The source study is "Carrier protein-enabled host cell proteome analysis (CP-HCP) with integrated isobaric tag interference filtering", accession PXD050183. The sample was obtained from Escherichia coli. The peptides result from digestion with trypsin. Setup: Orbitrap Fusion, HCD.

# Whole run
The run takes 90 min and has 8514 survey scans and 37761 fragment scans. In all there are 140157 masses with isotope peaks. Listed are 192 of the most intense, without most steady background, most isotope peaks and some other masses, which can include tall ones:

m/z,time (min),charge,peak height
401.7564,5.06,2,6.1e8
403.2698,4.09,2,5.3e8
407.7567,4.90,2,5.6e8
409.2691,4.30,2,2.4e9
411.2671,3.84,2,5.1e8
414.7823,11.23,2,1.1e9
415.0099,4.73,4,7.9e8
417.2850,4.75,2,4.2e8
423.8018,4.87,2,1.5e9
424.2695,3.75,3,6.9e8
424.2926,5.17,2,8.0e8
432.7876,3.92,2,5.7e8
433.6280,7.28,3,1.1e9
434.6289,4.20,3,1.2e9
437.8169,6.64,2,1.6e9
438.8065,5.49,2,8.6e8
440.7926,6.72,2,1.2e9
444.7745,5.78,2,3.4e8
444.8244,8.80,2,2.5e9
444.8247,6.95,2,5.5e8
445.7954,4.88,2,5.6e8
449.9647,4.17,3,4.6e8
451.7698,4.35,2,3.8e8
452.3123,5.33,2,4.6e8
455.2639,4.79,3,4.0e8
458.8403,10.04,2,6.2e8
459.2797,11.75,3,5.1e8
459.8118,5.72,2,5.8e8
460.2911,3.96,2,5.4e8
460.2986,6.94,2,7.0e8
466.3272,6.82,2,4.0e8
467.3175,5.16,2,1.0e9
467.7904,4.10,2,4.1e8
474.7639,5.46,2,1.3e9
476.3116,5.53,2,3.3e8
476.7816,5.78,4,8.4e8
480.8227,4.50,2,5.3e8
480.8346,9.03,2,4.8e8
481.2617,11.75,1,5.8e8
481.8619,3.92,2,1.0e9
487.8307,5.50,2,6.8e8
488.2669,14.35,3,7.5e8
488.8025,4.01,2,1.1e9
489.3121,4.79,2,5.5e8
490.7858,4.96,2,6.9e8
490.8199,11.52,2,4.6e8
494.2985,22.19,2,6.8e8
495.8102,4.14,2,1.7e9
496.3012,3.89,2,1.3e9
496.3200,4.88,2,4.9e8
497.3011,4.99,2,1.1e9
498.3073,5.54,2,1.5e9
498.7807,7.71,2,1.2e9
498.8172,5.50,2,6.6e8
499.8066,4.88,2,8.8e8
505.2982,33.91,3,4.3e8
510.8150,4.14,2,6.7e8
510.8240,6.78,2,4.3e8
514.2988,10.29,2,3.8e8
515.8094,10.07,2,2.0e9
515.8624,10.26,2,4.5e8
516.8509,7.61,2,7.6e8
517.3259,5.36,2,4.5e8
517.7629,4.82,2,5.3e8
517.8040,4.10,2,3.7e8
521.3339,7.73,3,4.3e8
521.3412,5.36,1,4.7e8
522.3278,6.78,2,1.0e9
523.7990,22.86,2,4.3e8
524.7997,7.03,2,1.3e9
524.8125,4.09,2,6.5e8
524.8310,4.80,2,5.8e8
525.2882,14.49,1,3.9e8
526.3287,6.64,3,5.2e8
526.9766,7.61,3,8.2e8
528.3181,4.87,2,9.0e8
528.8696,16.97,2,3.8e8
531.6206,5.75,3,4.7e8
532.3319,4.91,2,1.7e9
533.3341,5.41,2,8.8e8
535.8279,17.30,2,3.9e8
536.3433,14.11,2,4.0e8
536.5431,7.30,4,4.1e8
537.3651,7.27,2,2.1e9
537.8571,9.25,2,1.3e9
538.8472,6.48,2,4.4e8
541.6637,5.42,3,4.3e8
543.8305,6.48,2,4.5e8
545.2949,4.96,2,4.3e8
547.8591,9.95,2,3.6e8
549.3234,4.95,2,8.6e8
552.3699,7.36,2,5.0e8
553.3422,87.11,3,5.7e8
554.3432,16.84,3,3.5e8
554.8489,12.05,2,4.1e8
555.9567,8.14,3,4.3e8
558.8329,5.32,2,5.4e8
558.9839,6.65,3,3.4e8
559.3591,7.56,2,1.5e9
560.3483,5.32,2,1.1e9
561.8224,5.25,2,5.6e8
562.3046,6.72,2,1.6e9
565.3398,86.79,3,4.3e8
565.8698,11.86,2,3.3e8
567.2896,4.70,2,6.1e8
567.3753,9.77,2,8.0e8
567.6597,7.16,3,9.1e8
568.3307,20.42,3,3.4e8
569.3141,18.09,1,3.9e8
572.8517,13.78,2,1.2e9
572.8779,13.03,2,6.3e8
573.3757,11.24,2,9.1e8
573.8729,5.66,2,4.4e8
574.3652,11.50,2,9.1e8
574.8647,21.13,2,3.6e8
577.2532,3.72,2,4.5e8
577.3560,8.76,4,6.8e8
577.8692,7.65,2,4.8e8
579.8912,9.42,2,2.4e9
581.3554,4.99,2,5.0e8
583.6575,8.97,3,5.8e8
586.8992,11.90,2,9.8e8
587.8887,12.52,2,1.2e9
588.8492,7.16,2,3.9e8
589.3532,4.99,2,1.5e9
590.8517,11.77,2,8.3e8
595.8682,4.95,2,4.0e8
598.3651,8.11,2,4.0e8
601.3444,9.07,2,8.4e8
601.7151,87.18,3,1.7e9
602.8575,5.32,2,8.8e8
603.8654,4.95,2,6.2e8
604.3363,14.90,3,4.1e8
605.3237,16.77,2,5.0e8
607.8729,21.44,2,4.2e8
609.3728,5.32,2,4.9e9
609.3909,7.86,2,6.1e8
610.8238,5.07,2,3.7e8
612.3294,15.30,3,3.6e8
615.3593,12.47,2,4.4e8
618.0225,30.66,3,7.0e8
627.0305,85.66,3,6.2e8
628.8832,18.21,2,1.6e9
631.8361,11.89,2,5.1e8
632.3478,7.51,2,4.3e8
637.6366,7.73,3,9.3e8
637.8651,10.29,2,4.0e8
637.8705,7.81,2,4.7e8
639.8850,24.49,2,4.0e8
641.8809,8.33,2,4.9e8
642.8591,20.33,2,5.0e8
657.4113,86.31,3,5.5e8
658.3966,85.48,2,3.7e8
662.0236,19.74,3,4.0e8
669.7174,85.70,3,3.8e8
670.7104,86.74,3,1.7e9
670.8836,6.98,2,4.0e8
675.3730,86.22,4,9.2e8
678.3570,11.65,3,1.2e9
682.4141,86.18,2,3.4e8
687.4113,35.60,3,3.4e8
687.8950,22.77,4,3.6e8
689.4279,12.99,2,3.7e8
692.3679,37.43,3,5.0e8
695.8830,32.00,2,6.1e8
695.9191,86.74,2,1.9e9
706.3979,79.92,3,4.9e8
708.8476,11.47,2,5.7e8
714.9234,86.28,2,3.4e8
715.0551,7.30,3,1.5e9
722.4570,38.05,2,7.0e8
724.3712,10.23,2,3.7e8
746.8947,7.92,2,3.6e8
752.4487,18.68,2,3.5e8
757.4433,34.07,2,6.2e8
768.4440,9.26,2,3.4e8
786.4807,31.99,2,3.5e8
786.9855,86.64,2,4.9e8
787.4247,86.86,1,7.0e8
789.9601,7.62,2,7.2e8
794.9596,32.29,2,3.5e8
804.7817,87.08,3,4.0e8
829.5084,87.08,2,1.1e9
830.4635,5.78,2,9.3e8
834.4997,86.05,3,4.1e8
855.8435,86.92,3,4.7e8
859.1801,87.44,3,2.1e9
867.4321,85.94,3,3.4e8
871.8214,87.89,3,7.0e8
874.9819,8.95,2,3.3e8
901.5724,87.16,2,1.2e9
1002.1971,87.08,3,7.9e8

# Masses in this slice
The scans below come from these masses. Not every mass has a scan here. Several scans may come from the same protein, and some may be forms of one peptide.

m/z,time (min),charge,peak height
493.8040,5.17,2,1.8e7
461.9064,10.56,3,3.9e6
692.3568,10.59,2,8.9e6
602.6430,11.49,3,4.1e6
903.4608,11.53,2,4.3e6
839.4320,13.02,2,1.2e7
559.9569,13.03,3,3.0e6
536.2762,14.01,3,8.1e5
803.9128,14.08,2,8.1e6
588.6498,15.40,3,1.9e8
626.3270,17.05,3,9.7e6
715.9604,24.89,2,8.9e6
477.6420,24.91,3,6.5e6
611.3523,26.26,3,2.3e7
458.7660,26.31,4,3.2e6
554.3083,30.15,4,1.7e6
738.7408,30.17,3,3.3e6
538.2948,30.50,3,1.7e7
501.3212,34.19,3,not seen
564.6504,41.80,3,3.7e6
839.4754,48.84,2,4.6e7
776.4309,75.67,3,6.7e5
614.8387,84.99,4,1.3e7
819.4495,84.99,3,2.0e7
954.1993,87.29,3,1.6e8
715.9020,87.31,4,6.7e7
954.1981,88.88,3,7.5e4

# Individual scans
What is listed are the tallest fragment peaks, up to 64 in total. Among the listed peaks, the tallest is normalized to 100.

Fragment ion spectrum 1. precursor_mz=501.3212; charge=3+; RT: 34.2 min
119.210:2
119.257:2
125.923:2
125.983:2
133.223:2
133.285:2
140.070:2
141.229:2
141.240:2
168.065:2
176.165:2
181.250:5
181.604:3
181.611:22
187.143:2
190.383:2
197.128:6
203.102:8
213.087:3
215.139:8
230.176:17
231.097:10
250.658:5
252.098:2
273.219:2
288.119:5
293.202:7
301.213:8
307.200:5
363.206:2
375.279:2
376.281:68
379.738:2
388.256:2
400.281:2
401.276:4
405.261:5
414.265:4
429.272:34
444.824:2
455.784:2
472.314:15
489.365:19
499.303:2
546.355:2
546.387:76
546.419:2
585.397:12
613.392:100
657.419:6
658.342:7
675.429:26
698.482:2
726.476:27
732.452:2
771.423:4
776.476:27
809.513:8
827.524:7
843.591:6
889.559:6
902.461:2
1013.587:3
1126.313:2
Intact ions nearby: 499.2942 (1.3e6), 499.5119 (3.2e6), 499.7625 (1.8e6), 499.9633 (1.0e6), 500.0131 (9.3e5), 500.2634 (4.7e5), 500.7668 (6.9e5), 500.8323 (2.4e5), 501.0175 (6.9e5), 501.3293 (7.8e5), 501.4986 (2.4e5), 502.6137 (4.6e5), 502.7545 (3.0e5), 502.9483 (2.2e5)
Ranked matches:
  [TMT6plex]-AQAIITEGLK[TMT6plex] (confidence 99%)
From: Chaperonin GroEL (groEL, P0A6F7)
Fragment matches: 376.281 (y1+), 489.365 (y2+), 546.387 (y3+), 675.429 (y4+), 776.476 (y5+), 889.559 (y6+), 301.213 (b1+), 429.272 (b2+), 613.392 (b4+), 726.476 (b5+), 827.524 (b6+), 1013.587 (b8+), 657.419 (y4-H2O+), 379.738 (y5-H2O++), 809.513 (b6-H2O+), 273.219 (a1+), 401.276 (a2+), 472.314 (a3+), 585.397 (a4+), 698.482 (a5+), 197.128 (internal IT-H2O), 203.102 (internal TE-CO), 213.087 (internal TE-H2O), 215.139 (internal IT), 231.097 (internal TE)

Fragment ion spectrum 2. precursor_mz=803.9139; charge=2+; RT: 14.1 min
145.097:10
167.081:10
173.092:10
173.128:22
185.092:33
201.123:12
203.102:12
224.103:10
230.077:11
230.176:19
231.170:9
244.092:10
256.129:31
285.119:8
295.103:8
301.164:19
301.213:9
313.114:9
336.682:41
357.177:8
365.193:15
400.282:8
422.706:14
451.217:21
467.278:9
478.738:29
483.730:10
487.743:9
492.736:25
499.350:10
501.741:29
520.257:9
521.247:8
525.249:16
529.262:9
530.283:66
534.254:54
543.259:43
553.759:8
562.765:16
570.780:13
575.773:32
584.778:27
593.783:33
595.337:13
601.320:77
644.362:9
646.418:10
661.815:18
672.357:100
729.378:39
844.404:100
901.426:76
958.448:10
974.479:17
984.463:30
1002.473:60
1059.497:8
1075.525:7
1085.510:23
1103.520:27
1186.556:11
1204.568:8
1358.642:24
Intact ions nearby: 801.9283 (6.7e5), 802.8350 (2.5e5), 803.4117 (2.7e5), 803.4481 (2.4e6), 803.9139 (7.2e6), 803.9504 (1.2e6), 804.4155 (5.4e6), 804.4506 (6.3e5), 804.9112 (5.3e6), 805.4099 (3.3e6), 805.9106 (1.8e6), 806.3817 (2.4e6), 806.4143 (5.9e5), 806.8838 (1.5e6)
Ranked matches:
  [TMT6plex]-ANDAAGDGTTTATVL (confidence 99%)
From: Chaperonin GroEL (groEL, P0A6F7)
Fragment matches: 231.170 (y2+), 301.213 (b1+), 530.283 (b3+), 601.320 (b4+), 672.357 (b5+), 729.378 (b6+), 844.404 (b7+), 901.426 (b8+), 1002.473 (b9+), 1103.520 (b10+), 1204.568 (b11+), 984.463 (b9-H2O+), 1085.510 (b10-H2O+), 1186.556 (b11-H2O+), 1358.642 (b13-H2O+), 644.362 (a5+), 974.479 (a9+), 1075.525 (a10+), 145.097 (internal TA-CO), 173.092 (internal TA), 173.128 (internal TV-CO), 185.092 (internal TT-H2O), 201.123 (internal TV), 203.102 (internal TT), 230.077 (internal ND), 244.092 (internal AGD)

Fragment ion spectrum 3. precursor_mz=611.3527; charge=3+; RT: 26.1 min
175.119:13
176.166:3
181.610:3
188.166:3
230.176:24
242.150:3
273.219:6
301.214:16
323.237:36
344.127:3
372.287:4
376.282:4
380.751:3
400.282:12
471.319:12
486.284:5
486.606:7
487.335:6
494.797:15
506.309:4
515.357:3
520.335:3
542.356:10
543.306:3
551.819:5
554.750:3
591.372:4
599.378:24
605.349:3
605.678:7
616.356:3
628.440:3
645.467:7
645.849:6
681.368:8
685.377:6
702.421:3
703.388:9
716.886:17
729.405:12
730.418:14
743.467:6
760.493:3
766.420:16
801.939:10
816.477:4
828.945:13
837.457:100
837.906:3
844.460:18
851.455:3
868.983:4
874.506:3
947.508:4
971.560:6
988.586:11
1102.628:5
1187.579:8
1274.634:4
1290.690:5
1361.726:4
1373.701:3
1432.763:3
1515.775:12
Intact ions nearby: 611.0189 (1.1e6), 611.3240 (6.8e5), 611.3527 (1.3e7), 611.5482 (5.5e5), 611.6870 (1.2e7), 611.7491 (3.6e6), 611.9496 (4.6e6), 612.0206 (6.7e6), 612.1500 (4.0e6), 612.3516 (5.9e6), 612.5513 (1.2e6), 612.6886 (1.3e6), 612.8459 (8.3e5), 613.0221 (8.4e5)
Ranked matches:
  [TMT6plex]-AVAAGMNPMDLK[TMT6plex]R (confidence 99%)
From: Chaperonin GroEL (groEL, P0A6F7)
Fragment matches: 175.119 (y1+), 645.467 (y3+), 323.237 (y3++), 760.493 (y4+), 380.751 (y4++), 988.586 (y6+), 494.797 (y6++), 1102.628 (y7+), 551.819 (y7++), 1290.690 (y9+), 645.849 (y9++), 1361.726 (y10+), 681.368 (y10++), 1432.763 (y11+), 716.886 (y11++), 766.420 (y12++), 301.214 (b1+), 400.282 (b2+), 471.319 (b3+), 542.356 (b4+), 599.378 (b5+), 730.418 (b6+), 844.460 (b7+), 1187.579 (b10+), 515.357 (y2-NH3+), 628.440 (y3-NH3+), 743.467 (y4-NH3+), 874.506 (y5-NH3+), 971.560 (y6-NH3+), 486.284 (y6-NH3++), 543.306 (y7-NH3++), 273.219 (a1+), 372.287 (a2+), 702.421 (a6+), 605.349 (prec-H2O+++), 605.678 (prec-NH3+++), 242.150 (internal VAA), 344.127 (internal PMD)

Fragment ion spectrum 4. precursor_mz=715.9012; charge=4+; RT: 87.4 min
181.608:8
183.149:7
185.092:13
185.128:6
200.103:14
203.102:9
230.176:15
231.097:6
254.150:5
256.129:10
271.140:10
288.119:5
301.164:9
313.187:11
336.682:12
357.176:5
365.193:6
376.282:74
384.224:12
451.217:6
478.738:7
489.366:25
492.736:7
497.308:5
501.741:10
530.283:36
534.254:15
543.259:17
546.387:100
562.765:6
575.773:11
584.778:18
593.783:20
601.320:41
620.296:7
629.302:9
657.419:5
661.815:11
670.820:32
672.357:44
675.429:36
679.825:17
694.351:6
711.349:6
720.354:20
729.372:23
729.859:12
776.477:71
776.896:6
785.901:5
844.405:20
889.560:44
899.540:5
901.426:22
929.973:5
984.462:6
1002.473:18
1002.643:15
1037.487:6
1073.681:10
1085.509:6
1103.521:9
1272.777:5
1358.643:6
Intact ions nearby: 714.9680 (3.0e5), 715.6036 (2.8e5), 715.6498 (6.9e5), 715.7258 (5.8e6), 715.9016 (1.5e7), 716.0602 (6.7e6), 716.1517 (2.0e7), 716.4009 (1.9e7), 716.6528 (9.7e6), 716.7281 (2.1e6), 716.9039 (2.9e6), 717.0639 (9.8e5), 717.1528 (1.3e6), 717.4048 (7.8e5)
Against scan 2, the neutral mass is about 1253.76 Da heavier. Shared peaks include that scan's b3+, b4+, b5+, b6+, b7+, b8+, b9+ and b10+.
Ranked matches:
  [TMT6plex]-ANDAAGDGTTTATVLAQAIITEGLK[TMT6plex] (confidence 99%)
From: Chaperonin GroEL (groEL, P0A6F7)
Fragment matches: 376.282 (y1+), 489.366 (y2+), 546.387 (y3+), 675.429 (y4+), 776.477 (y5+), 889.560 (y6+), 1002.643 (y7+), 1073.681 (y8+), 1272.777 (y10+), 530.283 (b3+), 601.320 (b4+), 672.357 (b5+), 729.372 (b6+), 844.405 (b7+), 901.426 (b8+), 1002.473 (b9+), 1103.521 (b10+), 657.419 (y4-H2O+), 984.462 (b9-H2O+), 1085.509 (b10-H2O+), 1358.643 (b13-H2O+), 185.092 (internal TT-H2O), 185.128 (internal LA), 200.103 (internal AQ), 203.102 (internal TT), 231.097 (internal TE), 271.140 (internal AQA), 288.119 (internal TEG), 313.187 (internal LAQ), 384.224 (internal LAQA)

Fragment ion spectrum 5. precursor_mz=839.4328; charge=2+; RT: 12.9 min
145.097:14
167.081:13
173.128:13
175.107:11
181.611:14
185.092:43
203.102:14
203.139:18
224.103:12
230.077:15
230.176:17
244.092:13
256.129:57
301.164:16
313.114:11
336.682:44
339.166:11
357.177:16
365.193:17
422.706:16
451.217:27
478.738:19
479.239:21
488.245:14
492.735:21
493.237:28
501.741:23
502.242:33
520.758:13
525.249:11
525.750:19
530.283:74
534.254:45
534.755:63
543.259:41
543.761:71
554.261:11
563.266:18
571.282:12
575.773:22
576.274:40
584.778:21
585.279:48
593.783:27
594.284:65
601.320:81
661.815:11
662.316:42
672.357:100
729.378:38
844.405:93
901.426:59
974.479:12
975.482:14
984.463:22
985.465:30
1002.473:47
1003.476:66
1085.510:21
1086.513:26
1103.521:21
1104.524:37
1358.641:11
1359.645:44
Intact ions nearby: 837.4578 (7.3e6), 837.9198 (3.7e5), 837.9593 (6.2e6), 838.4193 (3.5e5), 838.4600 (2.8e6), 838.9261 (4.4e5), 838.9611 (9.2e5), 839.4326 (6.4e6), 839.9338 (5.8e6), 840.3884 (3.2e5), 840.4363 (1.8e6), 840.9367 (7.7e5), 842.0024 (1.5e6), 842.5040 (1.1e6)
Relative to scan 2, this peptide measures about 71.04 Da heavier. The peaks in common include scan 2's b3+, b4+, b5+, b6+, b7+, b8+, b9+ and b10+.
Ranked matches:
  [TMT6plex]-ANDAAGDGTTTATVLA (confidence 99%)
From: Chaperonin GroEL (groEL, P0A6F7)
Fragment matches: 203.139 (y2+), 530.283 (b3+), 601.320 (b4+), 672.357 (b5+), 729.378 (b6+), 844.405 (b7+), 901.426 (b8+), 1002.473 (b9+), 1103.521 (b10+), 984.463 (b9-H2O+), 1085.510 (b10-H2O+), 1358.641 (b13-H2O+), 1359.645 (b13-NH3+), 974.479 (a9+), 230.077 (internal GDG), 244.092 (internal AGD), 975.482 (a9+ iso1), 1086.513 (b10-H2O+ iso1)

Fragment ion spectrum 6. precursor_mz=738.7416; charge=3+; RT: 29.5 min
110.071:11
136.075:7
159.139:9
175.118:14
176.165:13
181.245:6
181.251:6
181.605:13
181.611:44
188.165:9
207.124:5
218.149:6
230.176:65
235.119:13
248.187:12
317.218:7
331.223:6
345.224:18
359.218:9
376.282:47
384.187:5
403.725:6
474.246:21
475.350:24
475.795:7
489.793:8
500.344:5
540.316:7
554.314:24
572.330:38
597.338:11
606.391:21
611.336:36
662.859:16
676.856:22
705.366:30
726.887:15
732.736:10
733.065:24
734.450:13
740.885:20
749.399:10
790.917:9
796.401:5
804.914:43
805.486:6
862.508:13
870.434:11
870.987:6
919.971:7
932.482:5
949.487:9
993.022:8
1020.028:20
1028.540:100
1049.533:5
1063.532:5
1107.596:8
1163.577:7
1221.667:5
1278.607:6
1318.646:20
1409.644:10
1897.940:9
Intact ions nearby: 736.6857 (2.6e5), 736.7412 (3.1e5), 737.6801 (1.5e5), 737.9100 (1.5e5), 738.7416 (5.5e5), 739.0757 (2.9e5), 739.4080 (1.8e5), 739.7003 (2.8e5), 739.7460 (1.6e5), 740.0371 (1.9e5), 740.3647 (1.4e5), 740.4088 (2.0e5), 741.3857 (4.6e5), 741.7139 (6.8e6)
Ranked matches:
  [TMT6plex]-EDK[TMT6plex]FENMGAQMVK[TMT6plex] (confidence 99%)
From: Chaperonin GroEL (groEL, P0A6F7)
Fragment matches: 376.282 (y1+), 475.350 (y2+), 606.391 (y3+), 734.450 (y4+), 805.486 (y5+), 862.508 (y6+), 1107.596 (y8+), 870.987 (y11++), 359.218 (b1+), 474.246 (b2+), 489.793 (b4++), 554.314 (b5++), 1221.667 (b6+), 611.336 (b6++), 676.856 (b7++), 705.366 (b8++), 740.885 (b9++), 804.914 (b10++), 870.434 (b11++), 919.971 (b12++), 796.401 (b10-NH3++), 331.223 (a1+), 732.736 (prec-H2O+++), 733.065 (prec-NH3+++)

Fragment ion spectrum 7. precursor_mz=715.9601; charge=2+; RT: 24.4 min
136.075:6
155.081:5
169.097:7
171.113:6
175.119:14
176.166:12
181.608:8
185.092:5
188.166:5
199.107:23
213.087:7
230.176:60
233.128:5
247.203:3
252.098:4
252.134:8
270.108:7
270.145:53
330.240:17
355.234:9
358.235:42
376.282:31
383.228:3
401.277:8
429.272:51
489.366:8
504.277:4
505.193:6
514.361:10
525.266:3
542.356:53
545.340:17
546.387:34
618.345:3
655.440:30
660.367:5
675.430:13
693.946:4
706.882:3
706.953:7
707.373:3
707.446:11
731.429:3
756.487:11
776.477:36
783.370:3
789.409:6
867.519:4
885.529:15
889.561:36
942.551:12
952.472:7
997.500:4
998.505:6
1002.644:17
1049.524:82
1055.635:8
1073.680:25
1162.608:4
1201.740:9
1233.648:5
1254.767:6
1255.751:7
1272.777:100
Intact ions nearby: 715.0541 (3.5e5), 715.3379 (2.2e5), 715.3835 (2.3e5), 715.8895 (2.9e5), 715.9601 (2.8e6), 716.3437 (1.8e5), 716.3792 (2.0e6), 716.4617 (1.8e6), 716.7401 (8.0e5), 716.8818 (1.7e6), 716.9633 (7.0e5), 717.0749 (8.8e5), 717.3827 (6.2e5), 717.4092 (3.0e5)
Compared with scan 1, the neutral mass is about 71.04 Da lighter. The peaks in common include scan 1's y1+, y2+, y3+, y4+, y5+ and y6+. Moved by the same mass: that scan's b2+ to 358.235 (b1+ here), b4+ to 542.356 (b3+ here), b5+ to 655.440 (b4+ here), b6+ to 756.487 (b5+ here), b8+ to 942.551 (b7+ here).
Ranked matches:
  [TMT6plex]-QAIITEGLK[TMT6plex] (confidence 99%)
From: Chaperonin GroEL (groEL, P0A6F7)
Fragment matches: 376.282 (y1+), 489.366 (y2+), 546.387 (y3+), 675.430 (y4+), 776.477 (y5+), 889.561 (y6+), 1002.644 (y7+), 1073.680 (y8+), 358.235 (b1+), 429.272 (b2+), 542.356 (b3+), 655.440 (b4+), 756.487 (b5+), 885.529 (b6+), 942.551 (b7+), 1055.635 (b8+), 867.519 (b6-H2O+), 330.240 (a1+), 401.277 (a2+), 514.361 (a3+), 706.953 (prec-H2O++), 707.446 (prec-NH3++), 171.113 (internal GL)

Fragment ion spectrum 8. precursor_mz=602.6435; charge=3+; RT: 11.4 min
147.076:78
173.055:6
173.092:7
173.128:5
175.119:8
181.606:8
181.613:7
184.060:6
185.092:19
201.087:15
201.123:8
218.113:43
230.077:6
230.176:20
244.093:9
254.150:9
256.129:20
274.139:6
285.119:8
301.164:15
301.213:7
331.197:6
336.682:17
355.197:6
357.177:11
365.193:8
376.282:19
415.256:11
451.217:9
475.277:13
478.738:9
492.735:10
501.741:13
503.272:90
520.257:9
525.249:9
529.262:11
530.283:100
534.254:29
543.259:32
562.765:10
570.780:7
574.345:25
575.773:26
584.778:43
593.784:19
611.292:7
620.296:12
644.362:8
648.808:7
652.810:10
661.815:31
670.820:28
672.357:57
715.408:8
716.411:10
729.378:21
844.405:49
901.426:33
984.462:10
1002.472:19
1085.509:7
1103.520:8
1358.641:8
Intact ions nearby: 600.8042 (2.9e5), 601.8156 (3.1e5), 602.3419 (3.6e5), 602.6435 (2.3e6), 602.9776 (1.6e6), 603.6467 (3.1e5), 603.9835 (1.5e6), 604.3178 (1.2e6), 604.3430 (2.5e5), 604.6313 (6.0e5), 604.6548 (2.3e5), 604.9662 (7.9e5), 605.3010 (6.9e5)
Against scan 5, this peptide measures about 128.06 Da heavier. Recurring here: that scan's b3+, b5+, b6+, b7+, b8+, b9+ and b10+. Moved by the same mass: that scan's y2+ to 331.197 (y3+ here).
Ranked matches:
  [TMT6plex]-ANDAAGDGTTTATVLAQ (confidence 99%)
From: Chaperonin GroEL (groEL, P0A6F7)
Fragment matches: 147.076 (y1+), 218.113 (y2+), 331.197 (y3+), 301.213 (b1+), 415.256 (b2+), 530.283 (b3+), 672.357 (b5+), 729.378 (b6+), 844.405 (b7+), 901.426 (b8+), 1002.472 (b9+), 1103.520 (b10+), 201.087 (y2-NH3+), 984.462 (b9-H2O+), 1085.509 (b10-H2O+), 1358.641 (b13-H2O+), 644.362 (a5+), 230.077 (internal GDG), 244.093 (internal AGD), 256.129 (internal TTA-H2O), 274.139 (internal TTA)

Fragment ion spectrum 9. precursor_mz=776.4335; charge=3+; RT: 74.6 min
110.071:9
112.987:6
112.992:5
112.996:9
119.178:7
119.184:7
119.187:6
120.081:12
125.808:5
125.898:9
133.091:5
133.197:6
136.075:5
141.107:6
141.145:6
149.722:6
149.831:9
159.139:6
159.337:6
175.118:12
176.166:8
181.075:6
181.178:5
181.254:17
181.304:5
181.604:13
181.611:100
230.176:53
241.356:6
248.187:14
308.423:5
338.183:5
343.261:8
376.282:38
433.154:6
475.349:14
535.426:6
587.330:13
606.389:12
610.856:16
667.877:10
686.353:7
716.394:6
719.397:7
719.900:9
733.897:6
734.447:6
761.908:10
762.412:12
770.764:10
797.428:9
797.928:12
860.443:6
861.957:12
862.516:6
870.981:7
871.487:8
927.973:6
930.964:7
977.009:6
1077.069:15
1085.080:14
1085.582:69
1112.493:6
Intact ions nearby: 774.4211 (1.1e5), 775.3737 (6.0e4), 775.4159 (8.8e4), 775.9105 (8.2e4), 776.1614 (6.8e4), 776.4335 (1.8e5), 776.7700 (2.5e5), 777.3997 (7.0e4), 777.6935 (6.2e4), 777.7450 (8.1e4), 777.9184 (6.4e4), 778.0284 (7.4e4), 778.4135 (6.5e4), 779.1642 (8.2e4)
Compared with scan 6, this peptide measures about 113.08 Da heavier. Recurring here: that scan's y1+, y2+, y3+, y4+, y6+ and y11++. Shifted by that mass, divided by the ion's charge: that scan's b2+ to 587.330 (b3+ here), b5++ to 610.856 (b6++ here), b6++ to 667.877 (b7++ here), b8++ to 761.908 (b9++ here), b9++ to 797.428 (b10++ here).
Ranked matches:
  [TMT6plex]-LEDK[TMT6plex]FENMGAQMVK[TMT6plex] (confidence 99%)
From: Chaperonin GroEL (groEL, P0A6F7)
Fragment matches: 376.282 (y1+), 475.349 (y2+), 606.389 (y3+), 734.447 (y4+), 862.516 (y6+), 870.981 (y11++), 343.261 (b1+), 587.330 (b3+), 610.856 (b6++), 667.877 (b7++), 761.908 (b9++), 797.428 (b10++), 770.764 (prec-NH3+++), 120.081 (immonium F), 762.412 (b9++ iso1), 797.928 (b10++ iso1), 871.487 (y11++ iso1)

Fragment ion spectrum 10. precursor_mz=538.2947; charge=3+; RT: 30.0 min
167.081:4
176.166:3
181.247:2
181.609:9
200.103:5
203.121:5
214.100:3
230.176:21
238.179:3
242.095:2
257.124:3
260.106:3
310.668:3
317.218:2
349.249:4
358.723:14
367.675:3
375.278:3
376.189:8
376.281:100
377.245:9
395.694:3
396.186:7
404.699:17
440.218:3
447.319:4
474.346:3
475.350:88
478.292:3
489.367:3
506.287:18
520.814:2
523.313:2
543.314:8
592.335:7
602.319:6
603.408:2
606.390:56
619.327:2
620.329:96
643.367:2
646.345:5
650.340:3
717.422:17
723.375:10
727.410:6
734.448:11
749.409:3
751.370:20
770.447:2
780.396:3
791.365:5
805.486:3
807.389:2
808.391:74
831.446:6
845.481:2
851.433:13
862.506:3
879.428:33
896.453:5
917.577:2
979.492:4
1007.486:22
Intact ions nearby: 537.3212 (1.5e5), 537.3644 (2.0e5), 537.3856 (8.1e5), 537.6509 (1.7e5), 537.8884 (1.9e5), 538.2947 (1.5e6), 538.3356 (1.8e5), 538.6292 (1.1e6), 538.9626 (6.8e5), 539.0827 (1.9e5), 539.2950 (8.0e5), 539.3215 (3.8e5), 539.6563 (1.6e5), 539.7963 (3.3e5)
Against scan 6, this peptide measures about 601.34 Da lighter. Recurring here: scan 6's y1+, y2+, y3+, y4+, y5+ and y6+. Shifted by that mass: that scan's b6+ to 620.329 (b3+ here).
Ranked matches:
  [TMT6plex]-FENMGAQMVK[TMT6plex] (confidence 99%)
From: Chaperonin GroEL (groEL, P0A6F7)
Fragment matches: 376.281 (y1+), 475.350 (y2+), 238.179 (y2++), 606.390 (y3+), 734.448 (y4+), 805.486 (y5+), 862.506 (y6+), 377.245 (b1+), 506.287 (b2+), 620.329 (b3+), 751.370 (b4+), 808.391 (b5+), 879.428 (b6+), 1007.486 (b7+), 717.422 (y4-NH3+), 845.481 (y6-NH3+), 602.319 (b3-H2O+), 791.365 (b5-NH3+), 349.249 (a1+), 478.292 (a2+), 592.335 (a3+), 723.375 (a4+), 780.396 (a5+), 851.433 (a6+), 979.492 (a7+), 200.103 (internal AQ), 257.124 (internal GAQ), 260.106 (internal QM)

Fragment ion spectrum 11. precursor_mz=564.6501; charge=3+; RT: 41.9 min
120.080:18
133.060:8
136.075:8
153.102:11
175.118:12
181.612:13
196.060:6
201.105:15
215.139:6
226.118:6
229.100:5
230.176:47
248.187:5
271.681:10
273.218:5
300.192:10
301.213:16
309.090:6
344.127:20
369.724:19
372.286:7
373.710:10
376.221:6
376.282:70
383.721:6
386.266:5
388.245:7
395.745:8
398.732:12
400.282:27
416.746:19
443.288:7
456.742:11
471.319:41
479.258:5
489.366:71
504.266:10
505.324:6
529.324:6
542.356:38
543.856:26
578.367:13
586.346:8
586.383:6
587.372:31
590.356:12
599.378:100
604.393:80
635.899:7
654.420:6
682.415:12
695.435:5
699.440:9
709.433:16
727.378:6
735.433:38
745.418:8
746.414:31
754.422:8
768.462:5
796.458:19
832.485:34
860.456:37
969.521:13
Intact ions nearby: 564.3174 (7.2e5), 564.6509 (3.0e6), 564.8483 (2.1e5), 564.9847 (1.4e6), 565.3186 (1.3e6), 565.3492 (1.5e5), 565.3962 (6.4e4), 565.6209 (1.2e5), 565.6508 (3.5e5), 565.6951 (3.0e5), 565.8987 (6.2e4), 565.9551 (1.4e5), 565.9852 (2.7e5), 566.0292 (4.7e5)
Relative to scan 3, this peptide measures about 140.11 Da lighter. Recurring here: that scan's b1+, b2+, b3+, b4+ and b5+.
Ranked matches:
  [TMT6plex]-AVAAGM[Oxidation]NPMDLK[TMT6plex] (confidence 99%)
From: Chaperonin GroEL (groEL, P0A6F7)
Fragment matches: 376.282 (y1+), 489.366 (y2+), 604.393 (y3+), 735.433 (y4+), 832.485 (y5+), 416.746 (y5++), 301.213 (b1+), 400.282 (b2+), 471.319 (b3+), 542.356 (b4+), 599.378 (b5+), 746.414 (b6+), 860.456 (b7+), 586.383 (y3-H2O+), 587.372 (y3-NH3+), 682.415 (b6-CH4SO+), 796.458 (b7-CH4SO+), 273.218 (a1+), 372.286 (a2+)

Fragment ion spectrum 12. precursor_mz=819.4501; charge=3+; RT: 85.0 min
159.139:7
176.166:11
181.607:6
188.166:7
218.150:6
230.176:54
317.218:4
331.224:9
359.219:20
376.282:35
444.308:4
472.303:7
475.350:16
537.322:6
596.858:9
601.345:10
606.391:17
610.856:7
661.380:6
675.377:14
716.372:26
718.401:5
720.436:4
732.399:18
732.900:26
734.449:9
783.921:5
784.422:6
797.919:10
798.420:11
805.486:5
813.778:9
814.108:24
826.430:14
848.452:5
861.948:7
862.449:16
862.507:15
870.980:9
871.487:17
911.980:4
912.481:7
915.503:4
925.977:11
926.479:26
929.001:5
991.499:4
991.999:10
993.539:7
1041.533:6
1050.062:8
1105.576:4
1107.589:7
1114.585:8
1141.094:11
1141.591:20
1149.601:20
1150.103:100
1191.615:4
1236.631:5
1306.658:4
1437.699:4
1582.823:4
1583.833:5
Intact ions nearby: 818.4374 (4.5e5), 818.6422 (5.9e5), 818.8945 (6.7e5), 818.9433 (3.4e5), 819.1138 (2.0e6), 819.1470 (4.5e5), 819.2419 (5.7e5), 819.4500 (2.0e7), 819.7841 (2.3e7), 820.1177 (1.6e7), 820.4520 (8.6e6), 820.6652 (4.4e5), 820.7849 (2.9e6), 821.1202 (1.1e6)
Relative to scan 9, this peptide measures about 129.05 Da heavier. Shared peaks include scan 9's y1+, y2+, y3+, y4+, y6+ and y11++. Moved by the same mass, divided by the ion's charge: that scan's b1+ to 472.303 (b2+ here), b3+ to 716.372 (b4+ here), b6++ to 675.377 (b7++ here), b7++ to 732.399 (b8++ here), b9++ to 826.430 (b10++ here).
Ranked matches:
  [TMT6plex]-ELEDK[TMT6plex]FENMGAQMVK[TMT6plex] (confidence 99%)
From: Chaperonin GroEL (groEL, P0A6F7)
Fragment matches: 376.282 (y1+), 475.350 (y2+), 606.391 (y3+), 734.449 (y4+), 805.486 (y5+), 862.507 (y6+), 993.539 (y7+), 1107.589 (y8+), 1236.631 (y9+), 870.980 (y11++), 359.219 (b1+), 472.303 (b2+), 601.345 (b3+), 716.372 (b4+), 537.322 (b5++), 610.856 (b6++), 675.377 (b7++), 732.399 (b8++), 797.919 (b9++), 826.430 (b10++), 861.948 (b11++), 925.977 (b12++), 991.499 (b13++), 331.224 (a1+), 444.308 (a2+), 813.778 (prec-NH3+++), 732.900 (b8++ iso1), 798.420 (b9++ iso1), 814.108 (prec-NH3+++ iso1), 871.487 (y11++ iso1)

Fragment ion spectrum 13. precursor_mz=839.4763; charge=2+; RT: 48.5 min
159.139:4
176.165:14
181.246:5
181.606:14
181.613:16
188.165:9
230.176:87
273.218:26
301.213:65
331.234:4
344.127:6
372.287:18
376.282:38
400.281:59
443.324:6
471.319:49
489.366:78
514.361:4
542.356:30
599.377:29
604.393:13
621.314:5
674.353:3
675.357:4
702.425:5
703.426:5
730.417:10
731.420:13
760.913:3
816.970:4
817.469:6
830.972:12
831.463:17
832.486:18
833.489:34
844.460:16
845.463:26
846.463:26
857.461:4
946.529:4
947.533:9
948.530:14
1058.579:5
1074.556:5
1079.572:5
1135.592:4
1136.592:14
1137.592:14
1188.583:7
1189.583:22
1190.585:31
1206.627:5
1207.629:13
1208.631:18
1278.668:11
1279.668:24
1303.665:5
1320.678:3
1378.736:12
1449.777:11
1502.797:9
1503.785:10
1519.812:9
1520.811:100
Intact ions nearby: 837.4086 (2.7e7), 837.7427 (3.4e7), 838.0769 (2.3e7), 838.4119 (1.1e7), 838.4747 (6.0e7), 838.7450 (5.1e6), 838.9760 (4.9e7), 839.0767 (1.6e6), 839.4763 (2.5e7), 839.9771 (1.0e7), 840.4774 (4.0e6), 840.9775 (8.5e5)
Ranked matches:
  [TMT6plex]-AVAAGMNPMDLK[TMT6plex] isolated at M+2 (confidence 95%)
From: Chaperonin GroEL (groEL, P0A6F7)
Fragment matches: 376.282 (y1+), 489.366 (y2+), 604.393 (y3+), 832.486 (y5+), 946.529 (y6+), 301.213 (b1+), 400.281 (b2+), 471.319 (b3+), 542.356 (b4+), 599.377 (b5+), 730.417 (b6+), 844.460 (b7+), 1188.583 (y9-NH3+), 273.218 (a1+), 372.287 (a2+), 443.324 (a3+), 514.361 (a4+), 702.425 (a6+), 703.426 (a6+ iso1), 731.420 (b6+ iso1), 833.489 (y5+ iso1), 845.463 (b7+ iso1), 846.463 (b7+ iso2), 947.533 (y6+ iso1), 948.530 (y6+ iso2), 1189.583 (y9-NH3+ iso1), 1190.585 (y9-NH3+ iso2)

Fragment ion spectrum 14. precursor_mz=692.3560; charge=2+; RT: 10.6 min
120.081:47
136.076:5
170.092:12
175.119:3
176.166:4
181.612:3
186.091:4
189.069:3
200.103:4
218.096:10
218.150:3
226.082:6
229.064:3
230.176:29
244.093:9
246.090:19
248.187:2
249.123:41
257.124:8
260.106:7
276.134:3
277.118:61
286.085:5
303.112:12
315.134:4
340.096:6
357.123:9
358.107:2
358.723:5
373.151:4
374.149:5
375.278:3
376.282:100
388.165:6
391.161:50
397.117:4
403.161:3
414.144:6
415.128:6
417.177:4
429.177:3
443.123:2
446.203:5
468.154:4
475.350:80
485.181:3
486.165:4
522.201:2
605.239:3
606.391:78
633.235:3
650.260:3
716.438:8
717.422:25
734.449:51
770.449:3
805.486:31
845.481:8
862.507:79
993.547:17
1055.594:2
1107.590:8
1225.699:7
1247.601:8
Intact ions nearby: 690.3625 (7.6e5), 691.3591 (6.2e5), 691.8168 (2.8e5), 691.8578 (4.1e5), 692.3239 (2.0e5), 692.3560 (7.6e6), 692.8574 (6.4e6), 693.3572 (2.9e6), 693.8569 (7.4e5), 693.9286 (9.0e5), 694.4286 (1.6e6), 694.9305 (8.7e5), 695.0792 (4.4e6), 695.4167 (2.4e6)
Compared with scan 10, the neutral mass is about 229.16 Da lighter. The peaks in common include scan 10's y1+, y2+, y3+, y4+, y5+ and y6+. Shifted by that mass: scan 10's b2+ to 277.118, b3+ to 391.161, b4+ to 522.201, b6+ to 650.260.
Ranked matches:
  FENMGAQMVK[TMT6plex] (confidence 99%)
From: Chaperonin GroEL (groEL, P0A6F7)
Fragment matches: 376.282 (y1+), 475.350 (y2+), 606.391 (y3+), 734.449 (y4+), 805.486 (y5+), 862.507 (y6+), 993.547 (y7+), 1107.590 (y8+), 277.118 (b2+), 391.161 (b3+), 522.201 (b4+), 650.260 (b6+), 716.438 (y4-H2O+), 717.422 (y4-NH3+), 845.481 (y6-NH3+), 373.151 (b3-H2O+), 633.235 (b6-NH3+), 249.123 (a2+), 189.069 (internal MG), 200.103 (internal AQ), 218.096 (internal NM-CO), 226.082 (internal EN-H2O), 244.093 (internal EN), 246.090 (internal NM), 257.124 (internal GAQ), 260.106 (internal QM), 303.112 (internal NMG), 374.149 (internal NMGA), 388.165 (internal MGAQ), 120.081 (immonium F)

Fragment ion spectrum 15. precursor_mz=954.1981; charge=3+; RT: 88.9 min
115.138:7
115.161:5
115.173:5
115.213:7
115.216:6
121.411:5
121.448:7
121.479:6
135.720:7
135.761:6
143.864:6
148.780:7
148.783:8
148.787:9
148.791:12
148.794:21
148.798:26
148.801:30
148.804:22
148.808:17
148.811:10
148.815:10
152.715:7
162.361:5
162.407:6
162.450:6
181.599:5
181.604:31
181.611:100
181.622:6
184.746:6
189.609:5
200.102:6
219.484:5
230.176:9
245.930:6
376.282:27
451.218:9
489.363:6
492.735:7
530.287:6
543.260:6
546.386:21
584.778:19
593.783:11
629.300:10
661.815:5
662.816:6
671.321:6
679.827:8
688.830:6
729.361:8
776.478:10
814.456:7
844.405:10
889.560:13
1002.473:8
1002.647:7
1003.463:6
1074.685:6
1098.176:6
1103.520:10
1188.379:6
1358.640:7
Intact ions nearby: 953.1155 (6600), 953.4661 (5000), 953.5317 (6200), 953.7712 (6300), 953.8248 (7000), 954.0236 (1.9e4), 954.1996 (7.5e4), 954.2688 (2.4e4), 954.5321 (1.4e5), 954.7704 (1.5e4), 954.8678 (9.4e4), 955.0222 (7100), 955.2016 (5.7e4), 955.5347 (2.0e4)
Same neutral mass as scan 4, in a different charge state, but 2 min later. Recurring here: scan 4's b9+, b10+, y1+, y2+, y3+, y5+, y6+ and y7+.
Ranked matches:
  [TMT6plex]-ANDAAGDGTTTATVLAQAIITEGLK[TMT6plex] (confidence 90%)
From: Chaperonin GroEL (groEL, P0A6F7)
Fragment matches: 376.282 (y1+), 489.363 (y2+), 546.386 (y3+), 776.478 (y5+), 889.560 (y6+), 1002.647 (y7+), 530.287 (b3+), 844.405 (b7+), 1002.473 (b9+), 1103.520 (b10+), 1358.640 (b13-H2O+)

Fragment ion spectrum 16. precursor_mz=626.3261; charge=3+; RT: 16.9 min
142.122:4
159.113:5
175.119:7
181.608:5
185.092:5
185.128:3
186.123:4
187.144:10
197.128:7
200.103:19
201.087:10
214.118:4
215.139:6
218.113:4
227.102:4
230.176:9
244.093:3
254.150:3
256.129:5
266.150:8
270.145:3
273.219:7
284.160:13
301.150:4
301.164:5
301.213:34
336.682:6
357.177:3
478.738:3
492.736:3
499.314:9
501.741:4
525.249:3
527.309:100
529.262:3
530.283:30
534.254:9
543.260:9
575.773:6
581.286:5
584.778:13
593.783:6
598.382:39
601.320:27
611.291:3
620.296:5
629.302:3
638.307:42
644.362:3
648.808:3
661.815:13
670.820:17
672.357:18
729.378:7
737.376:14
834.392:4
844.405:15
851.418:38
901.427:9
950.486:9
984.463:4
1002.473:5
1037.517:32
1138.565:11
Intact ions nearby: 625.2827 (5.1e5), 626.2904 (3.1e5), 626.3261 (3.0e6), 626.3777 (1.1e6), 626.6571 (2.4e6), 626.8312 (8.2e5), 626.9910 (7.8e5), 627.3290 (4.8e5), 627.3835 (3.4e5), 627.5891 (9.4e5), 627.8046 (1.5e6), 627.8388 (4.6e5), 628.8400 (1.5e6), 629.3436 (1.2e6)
Compared with scan 8, the neutral mass is about 71.05 Da heavier. Recurring here: that scan's b1+, b3+, b5+, b6+, b7+, b8+ and b9+.
Ranked matches:
  [TMT6plex]-ANDAAGDGTTTATVLAQA (confidence 90%)
From: Chaperonin GroEL (groEL, P0A6F7)
Fragment matches: 218.113 (y2+), 301.213 (b1+), 530.283 (b3+), 601.320 (b4+), 672.357 (b5+), 729.378 (b6+), 844.405 (b7+), 901.427 (b8+), 1002.473 (b9+), 200.103 (y2-H2O+), 201.087 (y2-NH3+), 984.463 (b9-H2O+), 273.219 (a1+), 644.362 (a5+)

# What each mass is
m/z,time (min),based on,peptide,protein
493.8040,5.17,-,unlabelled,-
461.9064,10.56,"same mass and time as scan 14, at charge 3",FENMGAQMVK[TMT6plex],groEL
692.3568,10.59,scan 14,FENMGAQMVK[TMT6plex],groEL
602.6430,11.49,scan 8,[TMT6plex]-ANDAAGDGTTTATVLAQ,groEL
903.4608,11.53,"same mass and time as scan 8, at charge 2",[TMT6plex]-ANDAAGDGTTTATVLAQ,groEL
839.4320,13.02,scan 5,[TMT6plex]-ANDAAGDGTTTATVLA,groEL
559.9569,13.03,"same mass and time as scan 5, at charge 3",[TMT6plex]-ANDAAGDGTTTATVLA,groEL
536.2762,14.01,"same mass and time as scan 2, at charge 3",[TMT6plex]-ANDAAGDGTTTATVL,groEL
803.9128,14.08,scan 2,[TMT6plex]-ANDAAGDGTTTATVL,groEL
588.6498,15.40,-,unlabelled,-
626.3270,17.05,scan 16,[TMT6plex]-ANDAAGDGTTTATVLAQA,groEL
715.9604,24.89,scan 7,[TMT6plex]-QAIITEGLK[TMT6plex],groEL
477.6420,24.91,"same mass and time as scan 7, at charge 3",[TMT6plex]-QAIITEGLK[TMT6plex],groEL
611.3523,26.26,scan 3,[TMT6plex]-AVAAGMNPMDLK[TMT6plex]R,groEL
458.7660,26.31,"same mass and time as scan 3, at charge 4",[TMT6plex]-AVAAGMNPMDLK[TMT6plex]R,groEL
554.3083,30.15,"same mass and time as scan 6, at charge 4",[TMT6plex]-EDK[TMT6plex]FENMGAQMVK[TMT6plex],groEL
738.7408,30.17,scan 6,[TMT6plex]-EDK[TMT6plex]FENMGAQMVK[TMT6plex],groEL
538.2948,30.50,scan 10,[TMT6plex]-FENMGAQMVK[TMT6plex],groEL
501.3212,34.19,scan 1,[TMT6plex]-AQAIITEGLK[TMT6plex],groEL
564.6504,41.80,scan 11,[TMT6plex]-AVAAGM[Oxidation]NPMDLK[TMT6plex],groEL
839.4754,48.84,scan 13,[TMT6plex]-AVAAGMNPMDLK[TMT6plex] isolated at M+2,groEL
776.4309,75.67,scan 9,[TMT6plex]-LEDK[TMT6plex]FENMGAQMVK[TMT6plex],groEL
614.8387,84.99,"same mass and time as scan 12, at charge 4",[TMT6plex]-ELEDK[TMT6plex]FENMGAQMVK[TMT6plex],groEL
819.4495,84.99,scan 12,[TMT6plex]-ELEDK[TMT6plex]FENMGAQMVK[TMT6plex],groEL
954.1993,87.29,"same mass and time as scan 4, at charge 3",[TMT6plex]-ANDAAGDGTTTATVLAQAIITEGLK[TMT6plex],groEL
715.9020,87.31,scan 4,[TMT6plex]-ANDAAGDGTTTATVLAQAIITEGLK[TMT6plex],groEL
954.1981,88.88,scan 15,[TMT6plex]-ANDAAGDGTTTATVLAQAIITEGLK[TMT6plex],groEL

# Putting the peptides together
- Scans 1, 2, 3, 4, 5, 6, 7, 8, 9, 10, 11, 12, 13, 14, 15 and 16: 13 peptides of Chaperonin GroEL (groEL, P0A6F7). These scans cover residues 61-75 and 81-118 of its 548 residues.